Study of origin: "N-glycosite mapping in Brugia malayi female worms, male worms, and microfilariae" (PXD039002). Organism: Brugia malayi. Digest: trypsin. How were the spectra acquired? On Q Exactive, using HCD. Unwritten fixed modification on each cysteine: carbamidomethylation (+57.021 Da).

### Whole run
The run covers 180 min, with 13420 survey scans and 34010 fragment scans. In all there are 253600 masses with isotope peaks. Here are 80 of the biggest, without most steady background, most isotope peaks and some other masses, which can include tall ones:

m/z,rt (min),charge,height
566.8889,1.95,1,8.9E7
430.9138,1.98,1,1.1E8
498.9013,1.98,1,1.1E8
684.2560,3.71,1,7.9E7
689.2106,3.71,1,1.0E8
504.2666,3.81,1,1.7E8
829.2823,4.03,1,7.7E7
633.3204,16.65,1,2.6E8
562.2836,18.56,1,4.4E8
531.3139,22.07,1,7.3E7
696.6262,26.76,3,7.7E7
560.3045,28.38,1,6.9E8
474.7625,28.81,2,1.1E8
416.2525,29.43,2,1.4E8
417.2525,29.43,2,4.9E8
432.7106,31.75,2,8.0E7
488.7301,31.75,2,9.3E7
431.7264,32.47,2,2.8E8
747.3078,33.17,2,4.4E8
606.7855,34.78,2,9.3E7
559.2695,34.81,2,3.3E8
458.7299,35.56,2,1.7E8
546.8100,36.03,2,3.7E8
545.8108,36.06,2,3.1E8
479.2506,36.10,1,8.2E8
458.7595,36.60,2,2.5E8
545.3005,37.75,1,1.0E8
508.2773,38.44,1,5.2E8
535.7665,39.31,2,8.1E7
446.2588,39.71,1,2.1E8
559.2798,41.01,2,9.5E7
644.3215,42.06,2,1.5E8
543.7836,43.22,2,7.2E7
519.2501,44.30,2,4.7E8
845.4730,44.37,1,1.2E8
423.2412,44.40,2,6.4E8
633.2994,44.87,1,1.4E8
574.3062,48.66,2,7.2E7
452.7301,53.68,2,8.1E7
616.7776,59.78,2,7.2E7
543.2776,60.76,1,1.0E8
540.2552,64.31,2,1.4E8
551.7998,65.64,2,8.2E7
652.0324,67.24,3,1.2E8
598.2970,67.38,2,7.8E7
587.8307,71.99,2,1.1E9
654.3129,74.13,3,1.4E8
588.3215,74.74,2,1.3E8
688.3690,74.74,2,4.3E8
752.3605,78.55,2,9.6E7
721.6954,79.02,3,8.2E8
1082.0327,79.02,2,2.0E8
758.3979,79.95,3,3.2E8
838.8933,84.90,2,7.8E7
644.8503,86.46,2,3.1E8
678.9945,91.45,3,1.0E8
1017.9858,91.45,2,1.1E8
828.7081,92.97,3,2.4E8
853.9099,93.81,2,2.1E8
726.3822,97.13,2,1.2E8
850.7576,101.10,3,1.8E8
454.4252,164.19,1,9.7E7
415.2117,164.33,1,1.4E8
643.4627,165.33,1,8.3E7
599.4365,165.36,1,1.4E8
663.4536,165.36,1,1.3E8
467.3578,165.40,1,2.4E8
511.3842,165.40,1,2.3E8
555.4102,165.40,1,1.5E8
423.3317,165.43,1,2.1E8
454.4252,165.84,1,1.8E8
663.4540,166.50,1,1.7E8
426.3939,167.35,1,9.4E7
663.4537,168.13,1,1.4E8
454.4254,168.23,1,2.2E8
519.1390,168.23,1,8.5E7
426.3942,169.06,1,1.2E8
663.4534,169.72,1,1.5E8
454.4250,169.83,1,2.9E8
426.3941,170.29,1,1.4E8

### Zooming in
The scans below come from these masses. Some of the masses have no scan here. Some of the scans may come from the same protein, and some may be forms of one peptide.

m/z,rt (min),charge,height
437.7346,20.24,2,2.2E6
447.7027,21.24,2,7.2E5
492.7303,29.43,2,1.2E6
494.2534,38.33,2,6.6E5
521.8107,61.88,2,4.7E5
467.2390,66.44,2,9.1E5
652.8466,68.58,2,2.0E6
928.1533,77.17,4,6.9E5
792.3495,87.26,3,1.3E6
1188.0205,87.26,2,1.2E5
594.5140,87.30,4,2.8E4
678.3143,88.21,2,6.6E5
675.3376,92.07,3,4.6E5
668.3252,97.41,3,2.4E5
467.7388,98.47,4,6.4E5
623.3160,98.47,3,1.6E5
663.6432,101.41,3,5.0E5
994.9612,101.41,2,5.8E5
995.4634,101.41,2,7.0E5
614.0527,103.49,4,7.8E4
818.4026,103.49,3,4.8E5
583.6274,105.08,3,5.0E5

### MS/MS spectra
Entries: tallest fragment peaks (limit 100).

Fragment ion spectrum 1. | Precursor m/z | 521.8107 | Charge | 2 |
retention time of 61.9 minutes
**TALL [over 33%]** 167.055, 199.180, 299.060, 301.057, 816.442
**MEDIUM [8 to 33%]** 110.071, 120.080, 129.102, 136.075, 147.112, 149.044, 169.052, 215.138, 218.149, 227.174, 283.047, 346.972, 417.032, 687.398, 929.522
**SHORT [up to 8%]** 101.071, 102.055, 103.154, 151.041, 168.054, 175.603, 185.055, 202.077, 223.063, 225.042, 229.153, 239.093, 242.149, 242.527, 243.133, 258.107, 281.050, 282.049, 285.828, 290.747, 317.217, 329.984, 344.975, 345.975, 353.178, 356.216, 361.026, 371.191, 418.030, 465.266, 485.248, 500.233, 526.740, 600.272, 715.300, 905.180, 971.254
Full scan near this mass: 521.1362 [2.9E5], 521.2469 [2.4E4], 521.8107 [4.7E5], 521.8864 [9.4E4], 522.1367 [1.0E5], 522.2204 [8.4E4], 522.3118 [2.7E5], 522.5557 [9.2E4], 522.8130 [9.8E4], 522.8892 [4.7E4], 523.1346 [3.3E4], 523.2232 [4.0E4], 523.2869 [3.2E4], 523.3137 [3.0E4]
First choice: LLELQEVAK [99%]
Source protein: Staphylococcal nuclease domain-containing protein 1 (Bma-tsn-1, A0A1I9G1A5)
Peak annotations:
147.112	y1 +K
218.149	y2 +A
317.217	y3 +V
687.398	y6 +LQE
816.442	y7 +E
929.522	y8 +L
465.266	y8++
227.174	b2 +LL
356.216	b3 +E
129.102	y1-H2O
199.180	a2
353.178	int(ELQ-H2O)
371.191	int(ELQ)
500.233	int(ELQE)
101.071	immonium Q
102.055	immonium E

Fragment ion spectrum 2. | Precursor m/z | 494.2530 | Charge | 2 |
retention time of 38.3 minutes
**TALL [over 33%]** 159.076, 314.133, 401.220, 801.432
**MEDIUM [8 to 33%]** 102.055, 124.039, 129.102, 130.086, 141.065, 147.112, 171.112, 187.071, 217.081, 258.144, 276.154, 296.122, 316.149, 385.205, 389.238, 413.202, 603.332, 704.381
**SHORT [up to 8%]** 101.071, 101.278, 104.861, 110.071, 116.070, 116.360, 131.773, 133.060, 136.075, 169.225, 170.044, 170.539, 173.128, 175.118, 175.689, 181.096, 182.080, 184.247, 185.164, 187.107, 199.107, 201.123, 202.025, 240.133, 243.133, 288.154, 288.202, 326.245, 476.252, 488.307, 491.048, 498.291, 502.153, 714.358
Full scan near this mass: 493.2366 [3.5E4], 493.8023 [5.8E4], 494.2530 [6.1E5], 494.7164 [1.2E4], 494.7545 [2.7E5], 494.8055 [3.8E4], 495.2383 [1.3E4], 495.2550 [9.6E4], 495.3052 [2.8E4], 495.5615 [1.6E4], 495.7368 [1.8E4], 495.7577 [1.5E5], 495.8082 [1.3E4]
First choice: GEPTDVIEK [99%]
Source protein: T-complex protein 1 subunit beta (bma-cct-2, A0A0K0IYP3)
Peak annotations:
147.112	y1 +K
276.154	y2 +E
389.238	y3 +I
488.307	y4 +V
603.332	y5 +D
704.381	y6 +T
801.432	y7 +P
401.220	y7++
187.071	b2 +GE
129.102	y1-H2O
130.086	y1-NH3
258.144	y2-H2O
159.076	a2
171.112	int(PT-CO)
181.096	int(PT-H2O)
199.107	int(PT)
217.081	int(TD)
243.133	int(IE)
296.122	int(PTD-H2O)
314.133	int(PTD)
316.149	int(TDV)
413.202	int(PTDV)
102.055	immonium E

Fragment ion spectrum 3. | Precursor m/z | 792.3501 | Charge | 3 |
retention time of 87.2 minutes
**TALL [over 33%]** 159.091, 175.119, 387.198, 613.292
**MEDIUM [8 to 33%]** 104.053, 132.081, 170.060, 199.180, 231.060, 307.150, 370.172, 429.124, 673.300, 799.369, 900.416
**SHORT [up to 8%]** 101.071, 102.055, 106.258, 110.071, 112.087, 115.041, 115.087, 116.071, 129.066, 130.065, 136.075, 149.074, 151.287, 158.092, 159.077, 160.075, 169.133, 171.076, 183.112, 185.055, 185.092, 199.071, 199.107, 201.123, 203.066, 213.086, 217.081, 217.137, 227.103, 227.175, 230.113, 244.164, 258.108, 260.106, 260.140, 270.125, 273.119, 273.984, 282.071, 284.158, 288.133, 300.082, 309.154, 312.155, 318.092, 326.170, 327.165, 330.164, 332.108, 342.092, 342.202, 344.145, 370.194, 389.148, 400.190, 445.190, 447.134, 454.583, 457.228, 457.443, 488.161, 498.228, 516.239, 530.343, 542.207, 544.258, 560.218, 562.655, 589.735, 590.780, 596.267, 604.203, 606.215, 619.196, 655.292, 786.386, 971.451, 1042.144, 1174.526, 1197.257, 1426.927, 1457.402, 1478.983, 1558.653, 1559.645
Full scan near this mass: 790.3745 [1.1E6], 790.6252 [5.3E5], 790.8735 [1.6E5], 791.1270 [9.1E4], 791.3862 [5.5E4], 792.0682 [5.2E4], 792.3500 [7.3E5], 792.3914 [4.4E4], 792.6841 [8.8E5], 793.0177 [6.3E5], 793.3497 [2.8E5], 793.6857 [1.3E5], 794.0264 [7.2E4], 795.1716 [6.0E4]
First choice: IIDDSEIMQEDDATWPEPDR [99%]
Source protein: BMA-MAG-1 (Bma-mag-1, A0A0K0JID9)
Peak annotations:
175.119	y1 +R
387.198	y3 +PD
516.239	y4 +E
613.292	y5 +P
307.150	y5++
799.369	y6 +W
400.190	y6++
900.416	y7 +T
971.451	y8 +A
227.175	b2 +II
342.202	b3 +D
457.228	b4 +D
544.258	b5 +S
673.300	b6 +E
786.386	b7 +I
1174.526	b10 +MQE
158.092	y1-NH3
273.119	y2-NH3
370.172	y3-NH3
498.228	y4-H2O
596.267	y5-NH3
655.292	b6-H2O
1558.653	b14-H2O
1559.645	b14-NH3
199.180	a2
185.055	int(DS-H2O)
185.092	int(PD-CO)
199.071	int(SE-H2O)
199.107	int(PE-CO)
203.066	int(DS)
213.086	int(PD)
217.081	int(SE)
227.103	int(PE)
230.113	int(QE-CO)
231.060	int(DD)
258.108	int(QE)
260.106	int(MQ)
260.140	int(TW-CO)
270.125	int(TW-H2O)
288.133	int(TW)
300.082	int(DDS-H2O)
312.155	int(SEI-H2O)
318.092	int(DDS)
330.164	int(SEI)
332.108	int(DSE)
344.145	int(IDD)
389.148	int(MQE)
445.190	int(DSEI)
447.134	int(DDSE)
488.161	int(QEDD)
101.071	immonium Q
102.055	immonium E
104.053	immonium M
112.087	immonium R-NH3
159.091	immonium W

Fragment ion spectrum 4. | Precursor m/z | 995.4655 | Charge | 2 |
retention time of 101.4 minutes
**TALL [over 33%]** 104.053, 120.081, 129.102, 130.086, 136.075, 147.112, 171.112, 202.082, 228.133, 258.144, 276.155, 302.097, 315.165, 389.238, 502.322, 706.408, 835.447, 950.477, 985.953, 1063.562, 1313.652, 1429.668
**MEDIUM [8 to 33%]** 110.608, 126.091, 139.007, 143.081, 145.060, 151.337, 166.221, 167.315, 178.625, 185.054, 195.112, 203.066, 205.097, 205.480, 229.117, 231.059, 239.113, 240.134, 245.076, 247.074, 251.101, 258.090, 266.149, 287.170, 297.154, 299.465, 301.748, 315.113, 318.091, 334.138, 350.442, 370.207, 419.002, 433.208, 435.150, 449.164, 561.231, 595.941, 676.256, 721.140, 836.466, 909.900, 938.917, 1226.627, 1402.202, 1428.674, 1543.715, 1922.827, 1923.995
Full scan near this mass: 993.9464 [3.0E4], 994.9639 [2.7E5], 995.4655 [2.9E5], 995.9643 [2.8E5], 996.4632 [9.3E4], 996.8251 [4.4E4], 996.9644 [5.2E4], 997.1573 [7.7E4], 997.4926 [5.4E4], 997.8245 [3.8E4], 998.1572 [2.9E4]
First choice: LGGSMDDSYLDEGFLLEK at M+1 [99%]
Source protein: T-complex protein 1 subunit beta (bma-cct-2, A0A0K0IYP3)
Peak annotations:
147.112	y1 +K
276.155	y2 +E
389.238	y3 +L
502.322	y4 +L
706.408	y6 +GF
835.447	y7 +E
950.477	y8 +D
1063.562	y9 +L
1226.627	y10 +Y
1313.652	y11 +S
1428.674	y12 +D
1543.715	y13 +D
909.900	y16++ +GSM
171.112	b2 +LG
228.133	b3 +G
315.165	b4 +S
561.231	b6 +MD
676.256	b7 +D
129.102	y1-H2O
130.086	y1-NH3
258.144	y2-H2O
297.154	b4-H2O
287.170	a4
985.953	parent-H2O++
145.060	int(GS)
185.054	int(DS-H2O)
202.082	int(GGS)
203.066	int(DS)
205.097	int(GF)
229.117	int(LD)
231.059	int(DD)
245.076	int(DE)
247.074	int(MD)
251.101	int(SY)
302.097	int(DEG)
318.091	int(DDS)
334.138	int(EGF)
449.164	int(DEGF)
104.053	immonium M
120.081	immonium F
136.075	immonium Y
1429.668	y12 13C

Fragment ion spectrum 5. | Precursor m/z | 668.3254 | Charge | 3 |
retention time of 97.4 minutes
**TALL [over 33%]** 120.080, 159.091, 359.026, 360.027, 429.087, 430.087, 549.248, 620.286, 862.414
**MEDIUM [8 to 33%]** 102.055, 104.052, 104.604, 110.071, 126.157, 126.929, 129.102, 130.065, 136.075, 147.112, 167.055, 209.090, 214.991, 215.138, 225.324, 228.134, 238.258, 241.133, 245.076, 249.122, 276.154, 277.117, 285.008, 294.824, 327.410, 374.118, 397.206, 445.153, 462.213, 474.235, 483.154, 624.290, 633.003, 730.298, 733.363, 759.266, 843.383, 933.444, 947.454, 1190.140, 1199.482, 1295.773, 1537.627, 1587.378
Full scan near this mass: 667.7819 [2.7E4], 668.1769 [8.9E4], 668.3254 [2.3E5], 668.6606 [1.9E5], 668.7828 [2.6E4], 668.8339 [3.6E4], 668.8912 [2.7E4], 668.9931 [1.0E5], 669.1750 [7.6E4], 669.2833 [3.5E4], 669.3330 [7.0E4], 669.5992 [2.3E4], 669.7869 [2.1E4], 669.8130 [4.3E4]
First choice: WVDEEAIVQAEIASADEK [99%]
Source protein: Staphylococcal nuclease domain-containing protein 1 (Bma-tsn-1, A0A1I9G1A5)
Peak annotations:
147.112	y1 +K
276.154	y2 +E
462.213	y4 +AD
549.248	y5 +S
620.286	y6 +A
733.363	y7 +I
862.414	y8 +E
933.444	y9 +A
730.298	b6
843.383	b7 +I
129.102	y1-H2O
130.065	y2-NH3++
374.118	int(DEE)
445.153	int(DEEA)
102.055	immonium E
159.091	immonium W

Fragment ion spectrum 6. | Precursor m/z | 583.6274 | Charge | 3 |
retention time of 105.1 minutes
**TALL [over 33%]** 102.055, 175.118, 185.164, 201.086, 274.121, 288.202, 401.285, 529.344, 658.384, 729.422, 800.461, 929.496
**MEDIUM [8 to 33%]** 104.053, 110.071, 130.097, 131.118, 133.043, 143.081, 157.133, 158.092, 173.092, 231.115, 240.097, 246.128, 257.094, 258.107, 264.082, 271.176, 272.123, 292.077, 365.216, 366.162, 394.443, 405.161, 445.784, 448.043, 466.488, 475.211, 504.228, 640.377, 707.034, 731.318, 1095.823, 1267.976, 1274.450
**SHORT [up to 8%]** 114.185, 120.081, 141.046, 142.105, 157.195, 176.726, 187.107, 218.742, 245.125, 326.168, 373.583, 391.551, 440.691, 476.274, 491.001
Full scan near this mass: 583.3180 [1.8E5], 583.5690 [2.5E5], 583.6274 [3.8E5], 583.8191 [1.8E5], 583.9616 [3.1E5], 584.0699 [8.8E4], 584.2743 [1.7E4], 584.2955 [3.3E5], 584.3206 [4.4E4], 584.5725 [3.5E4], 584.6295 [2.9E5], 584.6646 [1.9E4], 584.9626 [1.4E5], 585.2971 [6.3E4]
First choice: LCMVSSAAEAAEQILR [99%]
Source protein: T-complex protein 1 subunit beta (bma-cct-2, A0A0K0IYP3)
Peak annotations:
175.118	y1 +R
288.202	y2 +L
401.285	y3 +I
529.344	y4 +Q
658.384	y5 +E
729.422	y6 +A
365.216	y6++
800.461	y7 +A
929.496	y8 +E
274.121	b2 +LC
405.161	b3 +M
504.228	b4 +V
158.092	y1-NH3
271.176	y2-NH3
640.377	y5-H2O
731.318	b7-H2O
246.128	a2
143.081	int(AA)
173.092	int(AE-CO)
187.107	int(VS)
201.086	int(AE)
231.115	int(MV)
240.097	int(EQ-H2O)
258.107	int(EQ)
264.082	int(CM-CO)
272.123	int(AAE)
292.077	int(CM)
102.055	immonium E
104.053	immonium M
133.043	immonium C(cam)

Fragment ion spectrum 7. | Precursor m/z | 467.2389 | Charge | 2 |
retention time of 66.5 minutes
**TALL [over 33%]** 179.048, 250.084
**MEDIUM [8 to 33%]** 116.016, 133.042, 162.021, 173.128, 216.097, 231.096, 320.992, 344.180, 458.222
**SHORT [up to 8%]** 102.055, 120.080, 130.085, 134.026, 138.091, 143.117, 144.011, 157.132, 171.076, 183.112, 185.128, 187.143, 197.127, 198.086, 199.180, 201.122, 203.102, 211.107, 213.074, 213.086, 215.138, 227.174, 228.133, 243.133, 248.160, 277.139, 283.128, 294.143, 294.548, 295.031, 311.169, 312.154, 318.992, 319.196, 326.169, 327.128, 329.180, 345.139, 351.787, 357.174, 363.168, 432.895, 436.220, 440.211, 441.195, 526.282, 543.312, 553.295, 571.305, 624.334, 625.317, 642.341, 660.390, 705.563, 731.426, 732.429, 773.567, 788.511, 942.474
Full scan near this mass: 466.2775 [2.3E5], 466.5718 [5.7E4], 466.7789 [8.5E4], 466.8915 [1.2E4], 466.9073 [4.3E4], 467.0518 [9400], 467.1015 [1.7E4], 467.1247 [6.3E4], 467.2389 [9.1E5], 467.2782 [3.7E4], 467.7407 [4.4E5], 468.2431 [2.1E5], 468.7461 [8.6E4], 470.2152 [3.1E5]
First choice: TEINIALC [99%]
Source protein: Cysteine--tRNA ligase, cytoplasmic (Bm6337, A0A1I9G7K9)
Peak annotations:
179.048	y1 +C
363.168	y3 +AL
231.096	b2 +TE
344.180	b3 +I
458.222	b4 +N
571.305	b5 +I
642.341	b6 +A
213.086	b2-H2O
326.169	b3-H2O
440.211	b4-H2O
441.195	b4-NH3
553.295	b5-H2O
624.334	b6-H2O
625.317	b6-NH3
203.102	a2
543.312	a5
357.174	int(EIN)
102.055	immonium E
133.042	immonium C(cam)

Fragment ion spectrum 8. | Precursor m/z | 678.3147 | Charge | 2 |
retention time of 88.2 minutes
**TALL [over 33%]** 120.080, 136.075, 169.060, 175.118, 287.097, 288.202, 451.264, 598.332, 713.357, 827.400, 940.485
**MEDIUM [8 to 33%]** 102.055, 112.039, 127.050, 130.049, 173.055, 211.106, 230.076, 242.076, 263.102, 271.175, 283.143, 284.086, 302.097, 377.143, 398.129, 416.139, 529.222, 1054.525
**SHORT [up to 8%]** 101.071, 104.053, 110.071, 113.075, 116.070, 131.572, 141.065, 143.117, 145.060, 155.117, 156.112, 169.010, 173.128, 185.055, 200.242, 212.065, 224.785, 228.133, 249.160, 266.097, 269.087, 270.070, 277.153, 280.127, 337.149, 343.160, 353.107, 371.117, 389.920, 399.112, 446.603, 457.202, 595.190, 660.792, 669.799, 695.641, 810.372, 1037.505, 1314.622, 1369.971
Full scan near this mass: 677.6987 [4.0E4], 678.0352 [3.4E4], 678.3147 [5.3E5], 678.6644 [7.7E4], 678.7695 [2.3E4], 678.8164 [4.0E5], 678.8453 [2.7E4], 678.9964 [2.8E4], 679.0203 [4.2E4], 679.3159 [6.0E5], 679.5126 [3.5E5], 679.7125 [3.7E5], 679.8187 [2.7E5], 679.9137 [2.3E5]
First choice: [+42.0106]-SGDNLNDFYLR [99%]
Source protein: BMA-MAG-1 (Bma-mag-1, A0A0K0JID9)
Peak annotations:
175.118	y1 +R
288.202	y2 +L
451.264	y3 +Y
598.332	y4 +F
713.357	y5 +D
827.400	y6 +N
940.485	y7 +L
1054.525	y8 +N
130.049	b1 +[+42.0106]-S
302.097	b3 +GD
416.139	b4 +N
529.222	b5 +L
271.175	y2-NH3
810.372	y6-NH3
1037.505	y8-NH3
169.060	b2-H2O
284.086	b3-H2O
398.129	b4-H2O
399.112	b4-NH3
102.055	a1
669.799	parent-NH3++
145.060	int(GD-CO)
173.055	int(GD)
228.133	int(NL)
230.076	int(DN)
249.160	int(YL-CO)
263.102	int(DF)
277.153	int(YL)
287.097	int(GDN)
343.160	int(DNL)
377.143	int(NDF)
457.202	int(DNLN)
120.080	immonium F
136.075	immonium Y

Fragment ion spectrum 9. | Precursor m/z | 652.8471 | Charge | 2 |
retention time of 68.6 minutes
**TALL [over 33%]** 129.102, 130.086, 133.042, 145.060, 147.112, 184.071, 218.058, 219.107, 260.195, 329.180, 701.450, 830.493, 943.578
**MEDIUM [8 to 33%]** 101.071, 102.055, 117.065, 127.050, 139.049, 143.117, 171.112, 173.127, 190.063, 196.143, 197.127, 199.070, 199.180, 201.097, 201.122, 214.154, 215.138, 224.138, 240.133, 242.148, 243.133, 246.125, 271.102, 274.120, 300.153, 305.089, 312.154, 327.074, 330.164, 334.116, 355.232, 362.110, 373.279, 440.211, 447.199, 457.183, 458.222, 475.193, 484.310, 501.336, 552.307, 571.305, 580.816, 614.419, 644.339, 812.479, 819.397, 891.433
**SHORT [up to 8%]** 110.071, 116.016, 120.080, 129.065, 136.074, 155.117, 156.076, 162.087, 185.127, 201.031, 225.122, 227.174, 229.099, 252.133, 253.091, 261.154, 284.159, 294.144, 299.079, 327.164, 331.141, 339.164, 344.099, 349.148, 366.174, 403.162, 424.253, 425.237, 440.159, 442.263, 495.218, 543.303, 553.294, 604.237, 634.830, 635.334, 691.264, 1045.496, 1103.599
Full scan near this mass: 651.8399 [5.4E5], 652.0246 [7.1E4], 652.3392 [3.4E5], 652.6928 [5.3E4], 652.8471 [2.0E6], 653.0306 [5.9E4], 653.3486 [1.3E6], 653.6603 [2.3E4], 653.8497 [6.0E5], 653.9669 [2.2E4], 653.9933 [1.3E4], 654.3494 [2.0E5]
First choice: GSGCLESIQIIK [99%]
Source protein: T-complex protein 1 subunit beta (bma-cct-2, A0A0K0IYP3)
Peak annotations:
147.112	y1 +K
260.195	y2 +I
373.279	y3 +I
501.336	y4 +Q
614.419	y5 +I
701.450	y6 +S
830.493	y7 +E
943.578	y8 +L
1103.599	y9 +C
552.307	y9++
580.816	y10++ +G
145.060	b2 +GS
362.110	b4 +GC
475.193	b5 +L
604.237	b6 +E
691.264	b7 +S
1045.496	b10 +IQI
129.102	y1-H2O
130.086	y1-NH3
484.310	y4-NH3
812.479	y7-H2O
543.303	y9-H2O++
127.050	b2-H2O
184.071	b3-H2O
344.099	b4-H2O
457.183	b5-H2O
117.065	a2
334.116	a4
447.199	a5
173.127	int(SI-CO)
190.063	int(GC-CO)
199.180	int(II-CO)
201.122	int(SI)
214.154	int(IQ-CO)
215.138	int(LE-CO)
218.058	int(GC)
225.122	int(LE-H2O)
227.174	int(II)
242.148	int(IQ)
243.133	int(LE)
246.125	int(CL-CO)
274.120	int(CL)
305.089	int(SGC)
312.154	int(LES-H2O)
329.180	int(SIQ)
330.164	int(LES)
331.141	int(GCL)
355.232	int(IQI)
403.162	int(CLE)
442.263	int(SIQI)
458.222	int(ESIQ)
101.071	immonium Q
102.055	immonium E
133.042	immonium C(cam)

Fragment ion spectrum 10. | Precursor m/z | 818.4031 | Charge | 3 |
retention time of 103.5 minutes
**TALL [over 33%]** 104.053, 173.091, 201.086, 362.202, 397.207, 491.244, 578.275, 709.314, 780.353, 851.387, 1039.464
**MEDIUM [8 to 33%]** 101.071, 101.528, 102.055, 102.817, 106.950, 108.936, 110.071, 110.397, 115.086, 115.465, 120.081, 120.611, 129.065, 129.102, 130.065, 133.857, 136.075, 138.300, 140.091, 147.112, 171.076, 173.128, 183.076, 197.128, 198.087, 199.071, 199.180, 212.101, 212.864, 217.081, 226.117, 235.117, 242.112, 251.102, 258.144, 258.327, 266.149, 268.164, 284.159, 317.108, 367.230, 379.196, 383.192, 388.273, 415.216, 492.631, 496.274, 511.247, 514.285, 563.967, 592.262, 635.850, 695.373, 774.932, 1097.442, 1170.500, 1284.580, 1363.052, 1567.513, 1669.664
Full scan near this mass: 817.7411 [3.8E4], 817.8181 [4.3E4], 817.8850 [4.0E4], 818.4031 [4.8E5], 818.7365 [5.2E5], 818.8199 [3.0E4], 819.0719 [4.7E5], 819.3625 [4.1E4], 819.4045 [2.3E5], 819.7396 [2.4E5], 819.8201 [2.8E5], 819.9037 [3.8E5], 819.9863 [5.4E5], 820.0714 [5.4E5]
First choice: EALTVAGAGASEILMSTAAMSESQK [99%]
Source protein: T-complex protein 1 subunit beta (bma-cct-2, A0A0K0IYP3)
Peak annotations:
147.112	y1 +K
362.202	y3 +SQ
491.244	y4 +E
578.275	y5 +S
709.314	y6 +M
780.353	y7 +A
851.387	y8 +A
1039.464	y10 +ST
1170.500	y11 +M
201.086	b2 +EA
415.216	b4 +LT
514.285	b5 +V
129.102	y1-H2O
258.144	y2-NH3
183.076	b2-H2O
397.207	b4-H2O
496.274	b5-H2O
695.373	b8-H2O
102.055	a1
173.091	a2
129.065	int(AG)
199.071	int(SE-H2O)
217.081	int(SE)
101.071	immonium Q
104.053	immonium M

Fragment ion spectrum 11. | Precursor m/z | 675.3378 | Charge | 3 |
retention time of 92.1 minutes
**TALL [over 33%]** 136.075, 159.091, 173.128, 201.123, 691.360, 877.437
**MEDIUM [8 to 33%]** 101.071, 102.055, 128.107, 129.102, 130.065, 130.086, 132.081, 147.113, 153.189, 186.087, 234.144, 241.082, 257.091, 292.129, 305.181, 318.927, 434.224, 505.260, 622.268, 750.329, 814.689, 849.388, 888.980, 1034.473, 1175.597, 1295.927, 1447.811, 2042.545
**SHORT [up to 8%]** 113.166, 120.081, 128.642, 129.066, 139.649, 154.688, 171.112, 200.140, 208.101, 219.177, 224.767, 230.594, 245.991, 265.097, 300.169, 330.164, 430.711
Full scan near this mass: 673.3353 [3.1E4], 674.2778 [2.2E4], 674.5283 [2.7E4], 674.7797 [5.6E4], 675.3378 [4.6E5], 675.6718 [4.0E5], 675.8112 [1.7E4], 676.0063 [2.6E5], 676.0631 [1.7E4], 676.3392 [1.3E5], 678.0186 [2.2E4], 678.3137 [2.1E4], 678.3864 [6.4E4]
First choice: TVEEYQVGQLWSVAEASK [99%]
Source protein: Bm6815, isoform c (Bm6815, A0A1P6C981)
Peak annotations:
147.113	y1 +K
234.144	y2 +S
305.181	y3 +A
434.224	y4 +E
505.260	y5 +A
691.360	y7 +SV
877.437	y8 +W
1175.597	y11 +GQL
201.123	b2 +TV
330.164	b3 +E
622.268	b5 +EY
750.329	b6 +Q
849.388	b7 +V
1034.473	b9 +GQ
129.102	y1-H2O
130.086	y1-NH3
430.711	y8-NH3++
173.128	a2
171.112	int(VA)
186.087	int(GQ)
292.129	int(YQ)
300.169	int(LW)
101.071	immonium Q
102.055	immonium E
136.075	immonium Y
159.091	immonium W

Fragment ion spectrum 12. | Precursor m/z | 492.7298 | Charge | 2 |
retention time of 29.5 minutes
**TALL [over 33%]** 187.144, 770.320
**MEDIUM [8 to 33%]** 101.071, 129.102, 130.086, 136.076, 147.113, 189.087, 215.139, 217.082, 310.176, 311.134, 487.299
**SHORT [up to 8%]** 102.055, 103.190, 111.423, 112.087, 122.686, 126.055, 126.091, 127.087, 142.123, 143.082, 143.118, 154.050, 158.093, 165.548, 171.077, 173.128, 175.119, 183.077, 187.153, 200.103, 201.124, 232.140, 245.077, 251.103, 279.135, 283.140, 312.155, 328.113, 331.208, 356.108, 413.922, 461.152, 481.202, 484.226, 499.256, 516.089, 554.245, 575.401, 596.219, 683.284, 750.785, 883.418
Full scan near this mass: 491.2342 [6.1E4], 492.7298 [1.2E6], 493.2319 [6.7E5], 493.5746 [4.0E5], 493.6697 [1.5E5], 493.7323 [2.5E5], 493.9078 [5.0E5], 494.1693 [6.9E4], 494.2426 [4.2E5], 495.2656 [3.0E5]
First choice: TLSEEDYK [99%]
Source protein: Transmembrane 9 superfamily member (Bm6514, A0A4E9ESJ7)
Peak annotations:
147.113	y1 +K
310.176	y2 +Y
554.245	y4 +ED
683.284	y5 +E
770.320	y6 +S
215.139	b2 +TL
129.102	y1-H2O
130.086	y1-NH3
187.144	a2
173.128	int(LS-CO)
189.087	int(SE-CO)
201.124	int(LS)
217.082	int(SE)
245.077	int(ED)
461.152	int(SEED)
102.055	immonium E
136.076	immonium Y

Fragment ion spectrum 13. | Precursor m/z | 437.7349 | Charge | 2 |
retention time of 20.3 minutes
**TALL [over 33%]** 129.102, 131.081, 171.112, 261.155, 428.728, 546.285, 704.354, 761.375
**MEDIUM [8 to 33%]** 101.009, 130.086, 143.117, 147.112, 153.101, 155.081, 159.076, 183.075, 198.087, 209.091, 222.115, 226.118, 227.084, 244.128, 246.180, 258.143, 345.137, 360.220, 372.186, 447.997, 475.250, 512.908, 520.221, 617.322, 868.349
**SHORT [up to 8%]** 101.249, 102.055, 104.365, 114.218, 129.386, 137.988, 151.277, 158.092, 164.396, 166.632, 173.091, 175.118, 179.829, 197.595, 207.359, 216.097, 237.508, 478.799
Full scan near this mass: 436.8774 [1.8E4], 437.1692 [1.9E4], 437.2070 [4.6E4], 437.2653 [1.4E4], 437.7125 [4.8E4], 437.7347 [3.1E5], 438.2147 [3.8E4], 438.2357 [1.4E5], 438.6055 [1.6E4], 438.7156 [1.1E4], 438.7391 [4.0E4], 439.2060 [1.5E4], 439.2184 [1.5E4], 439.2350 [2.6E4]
First choice: IGSAADVNK [99%]
Source protein: BMA-MAG-1 (Bma-mag-1, A0A0K0JID9)
Peak annotations:
147.112	y1 +K
261.155	y2 +N
360.220	y3 +V
475.250	y4 +D
546.285	y5 +A
617.322	y6 +A
704.354	y7 +S
761.375	y8 +G
171.112	b2 +IG
258.143	b3 +S
129.102	y1-H2O
130.086	y1-NH3
244.128	y2-NH3
372.186	y8-H2O++
153.101	b2-H2O
143.117	a2
428.728	parent-H2O++
131.081	int(SA-CO)
159.076	int(SA)
198.087	int(GSA-H2O)
216.097	int(GSA)
345.137	int(SAAD)

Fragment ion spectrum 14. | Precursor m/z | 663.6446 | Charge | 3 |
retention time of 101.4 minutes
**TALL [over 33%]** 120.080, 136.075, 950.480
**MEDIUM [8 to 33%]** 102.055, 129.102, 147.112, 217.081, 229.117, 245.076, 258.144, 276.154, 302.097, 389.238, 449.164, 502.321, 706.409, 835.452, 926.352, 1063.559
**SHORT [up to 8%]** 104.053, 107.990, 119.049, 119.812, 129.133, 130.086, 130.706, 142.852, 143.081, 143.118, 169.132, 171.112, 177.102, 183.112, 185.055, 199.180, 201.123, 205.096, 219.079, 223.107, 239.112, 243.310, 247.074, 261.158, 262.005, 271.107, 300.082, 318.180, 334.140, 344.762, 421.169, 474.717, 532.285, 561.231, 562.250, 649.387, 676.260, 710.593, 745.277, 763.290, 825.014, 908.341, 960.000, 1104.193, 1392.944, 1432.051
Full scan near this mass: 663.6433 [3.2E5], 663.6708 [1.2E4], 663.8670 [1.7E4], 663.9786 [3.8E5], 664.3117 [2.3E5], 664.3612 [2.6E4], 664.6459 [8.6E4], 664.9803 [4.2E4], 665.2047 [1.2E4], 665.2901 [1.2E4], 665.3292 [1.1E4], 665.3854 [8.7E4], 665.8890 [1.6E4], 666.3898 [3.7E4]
First choice: LGGSMDDSYLDEGFLLEK [99%]
Source protein: T-complex protein 1 subunit beta (bma-cct-2, A0A0K0IYP3)
Peak annotations:
147.112	y1 +K
276.154	y2 +E
389.238	y3 +L
502.321	y4 +L
649.387	y5 +F
706.409	y6 +G
835.452	y7 +E
950.480	y8 +D
1063.559	y9 +L
532.285	y9++
171.112	b2 +LG
561.231	b6
676.260	b7 +D
763.290	b8 +S
926.352	b9 +Y
129.102	y1-H2O
130.086	y1-NH3
258.144	y2-H2O
745.277	b8-H2O
908.341	b9-H2O
143.118	a2
177.102	int(GF-CO)
201.123	int(LD-CO)
205.096	int(GF)
217.081	int(DE-CO)
219.079	int(SM)
229.117	int(LD)
245.076	int(DE)
247.074	int(MD)
261.158	int(FL)
302.097	int(DEG)
318.180	int(GFL)
334.140	int(EGF)
449.164	int(DEGF)
102.055	immonium E
104.053	immonium M
120.080	immonium F
136.075	immonium Y

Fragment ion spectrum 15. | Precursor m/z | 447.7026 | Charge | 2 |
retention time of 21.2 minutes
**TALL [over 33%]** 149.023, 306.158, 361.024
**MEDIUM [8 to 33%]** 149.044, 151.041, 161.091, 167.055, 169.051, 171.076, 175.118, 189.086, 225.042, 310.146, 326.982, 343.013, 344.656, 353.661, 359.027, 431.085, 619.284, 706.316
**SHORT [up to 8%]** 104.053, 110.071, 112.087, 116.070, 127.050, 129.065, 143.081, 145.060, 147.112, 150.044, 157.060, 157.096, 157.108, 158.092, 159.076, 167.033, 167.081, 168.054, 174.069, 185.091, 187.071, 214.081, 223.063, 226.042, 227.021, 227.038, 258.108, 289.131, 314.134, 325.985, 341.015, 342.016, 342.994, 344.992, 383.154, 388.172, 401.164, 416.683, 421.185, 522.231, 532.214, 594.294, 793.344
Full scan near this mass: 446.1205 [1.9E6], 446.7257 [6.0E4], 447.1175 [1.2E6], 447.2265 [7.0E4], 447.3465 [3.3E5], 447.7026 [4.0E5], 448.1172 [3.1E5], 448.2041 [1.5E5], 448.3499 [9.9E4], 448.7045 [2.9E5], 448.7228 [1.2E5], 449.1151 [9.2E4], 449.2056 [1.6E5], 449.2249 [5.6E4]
First choice: TSSPTDMR [99%]
Source protein: T-complex protein 1 subunit beta (bma-cct-2, A0A0K0IYP3)
Peak annotations:
175.118	y1 +R
306.158	y2 +M
421.185	y3 +D
522.231	y4 +T
619.284	y5 +P
310.146	y5++
706.316	y6 +S
353.661	y6++
793.344	y7 +S
189.086	b2 +TS
157.108	y1-H2O
158.092	y1-NH3
289.131	y2-NH3
344.656	y6-H2O++
388.172	y7-H2O++
171.076	b2-H2O
258.108	b3-H2O
161.091	a2
314.134	int(PTD)
401.164	int(SPTD)
104.053	immonium M
112.087	immonium R-NH3

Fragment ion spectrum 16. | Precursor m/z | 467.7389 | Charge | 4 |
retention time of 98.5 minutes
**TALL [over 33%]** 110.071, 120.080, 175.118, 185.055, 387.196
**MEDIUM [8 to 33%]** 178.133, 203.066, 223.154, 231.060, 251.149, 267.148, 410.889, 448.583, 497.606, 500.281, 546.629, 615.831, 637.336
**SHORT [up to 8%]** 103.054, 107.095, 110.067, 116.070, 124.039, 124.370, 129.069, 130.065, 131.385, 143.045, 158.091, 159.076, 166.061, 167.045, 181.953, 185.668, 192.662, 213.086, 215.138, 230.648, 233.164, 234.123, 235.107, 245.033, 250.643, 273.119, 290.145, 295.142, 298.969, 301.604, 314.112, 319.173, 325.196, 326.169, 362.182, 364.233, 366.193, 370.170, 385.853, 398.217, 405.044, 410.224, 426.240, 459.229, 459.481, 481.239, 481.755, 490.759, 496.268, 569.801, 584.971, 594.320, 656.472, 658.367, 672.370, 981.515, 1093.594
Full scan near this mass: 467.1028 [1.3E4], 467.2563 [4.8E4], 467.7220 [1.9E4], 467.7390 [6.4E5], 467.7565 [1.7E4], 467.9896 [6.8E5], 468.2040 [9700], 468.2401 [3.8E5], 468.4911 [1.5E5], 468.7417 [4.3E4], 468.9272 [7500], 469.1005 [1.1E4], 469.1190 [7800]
First choice: DDFFIHIETIHLPDR [99%]
Source protein: Bm6815, isoform c (Bm6815, A0A1P6C981)
Peak annotations:
175.118	y1 +R
290.145	y2 +D
387.196	y3 +P
500.281	y4 +L
250.643	y4++
637.336	y5 +H
319.173	y5++
426.240	y7++ +TI
490.759	y8++ +E
1093.594	y9 +I
615.831	y10++ +H
410.889	y10+++
672.370	y11++ +I
448.583	y11+++
497.606	y12+++ +F
546.629	y13+++ +F
410.224	y13++++
584.971	y14+++ +D
231.060	b2 +DD
158.091	y1-NH3
273.119	y2-NH3
370.170	y3-NH3
481.755	y8-H2O++
203.066	a2
213.086	int(PD)
215.138	int(TI)
223.154	int(IH-CO)
251.149	int(IH)
267.148	int(FF-CO)
295.142	int(FF)
326.169	int(LPD)
364.233	int(IHI)
398.217	int(FIH)
481.239	int(HIET)
110.071	immonium H
120.080	immonium F

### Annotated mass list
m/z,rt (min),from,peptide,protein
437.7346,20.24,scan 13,IGSAADVNK,Bma-mag-1
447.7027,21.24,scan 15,TSSPTDMR,bma-cct-2
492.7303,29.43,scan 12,TLSEEDYK,Transmembrane 9 superfamily member (A0A4E9ESJ7)
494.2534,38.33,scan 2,GEPTDVIEK,bma-cct-2
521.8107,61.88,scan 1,LLELQEVAK,Bma-tsn-1
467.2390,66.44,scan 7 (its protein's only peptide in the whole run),TEINIALC,"Cysteine--tRNA ligase, cytoplasmic (A0A1I9G7K9) (rests on one peptide)"
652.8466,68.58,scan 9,GSGCLESIQIIK,bma-cct-2
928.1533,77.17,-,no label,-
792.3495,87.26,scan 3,IIDDSEIMQEDDATWPEPDR,Bma-mag-1
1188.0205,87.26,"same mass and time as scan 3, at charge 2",IIDDSEIMQEDDATWPEPDR,Bma-mag-1
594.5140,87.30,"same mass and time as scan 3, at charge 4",IIDDSEIMQEDDATWPEPDR,Bma-mag-1
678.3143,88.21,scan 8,[+42.0106]-SGDNLNDFYLR,Bma-mag-1
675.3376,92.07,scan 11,TVEEYQVGQLWSVAEASK,"Bm6815, isoform c (A0A1P6C981)"
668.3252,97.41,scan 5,WVDEEAIVQAEIASADEK,Bma-tsn-1
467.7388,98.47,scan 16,DDFFIHIETIHLPDR,"Bm6815, isoform c (A0A1P6C981)"
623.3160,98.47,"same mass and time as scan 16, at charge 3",DDFFIHIETIHLPDR,"Bm6815, isoform c (A0A1P6C981)"
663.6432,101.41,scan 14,LGGSMDDSYLDEGFLLEK,bma-cct-2
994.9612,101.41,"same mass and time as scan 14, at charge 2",LGGSMDDSYLDEGFLLEK,bma-cct-2
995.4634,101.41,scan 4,LGGSMDDSYLDEGFLLEK at M+1,bma-cct-2
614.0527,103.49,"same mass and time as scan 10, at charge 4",EALTVAGAGASEILMSTAAMSESQK,bma-cct-2
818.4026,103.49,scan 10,EALTVAGAGASEILMSTAAMSESQK,bma-cct-2
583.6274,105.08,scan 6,LCMVSSAAEAAEQILR,bma-cct-2

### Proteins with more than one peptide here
- Scans 1 and 5: 2 peptides of Staphylococcal nuclease domain-containing protein 1 (Bma-tsn-1, A0A1I9G1A5). These scans cover residues 142-150 and 658-675 of its 906 residues.
- Scans 2, 4, 6, 9, 10, 14 and 15: 6 peptides of T-complex protein 1 subunit beta (bma-cct-2, A0A0K0IYP3). These scans cover residues 143-150, 186-197, 199-216, 397-421, 477-485 and 495-510 of its 529 residues.
- Scans 3, 8 and 13: 3 peptides of BMA-MAG-1 (Bma-mag-1, A0A0K0JID9). These scans cover residues 2-12, 67-86 and 108-116 of its 150 residues.
- Scans 11 and 16: 2 peptides of Bm6815, isoform c (Bm6815, A0A1P6C981). These scans cover residues 13-30 and 111-125 of its 270 residues.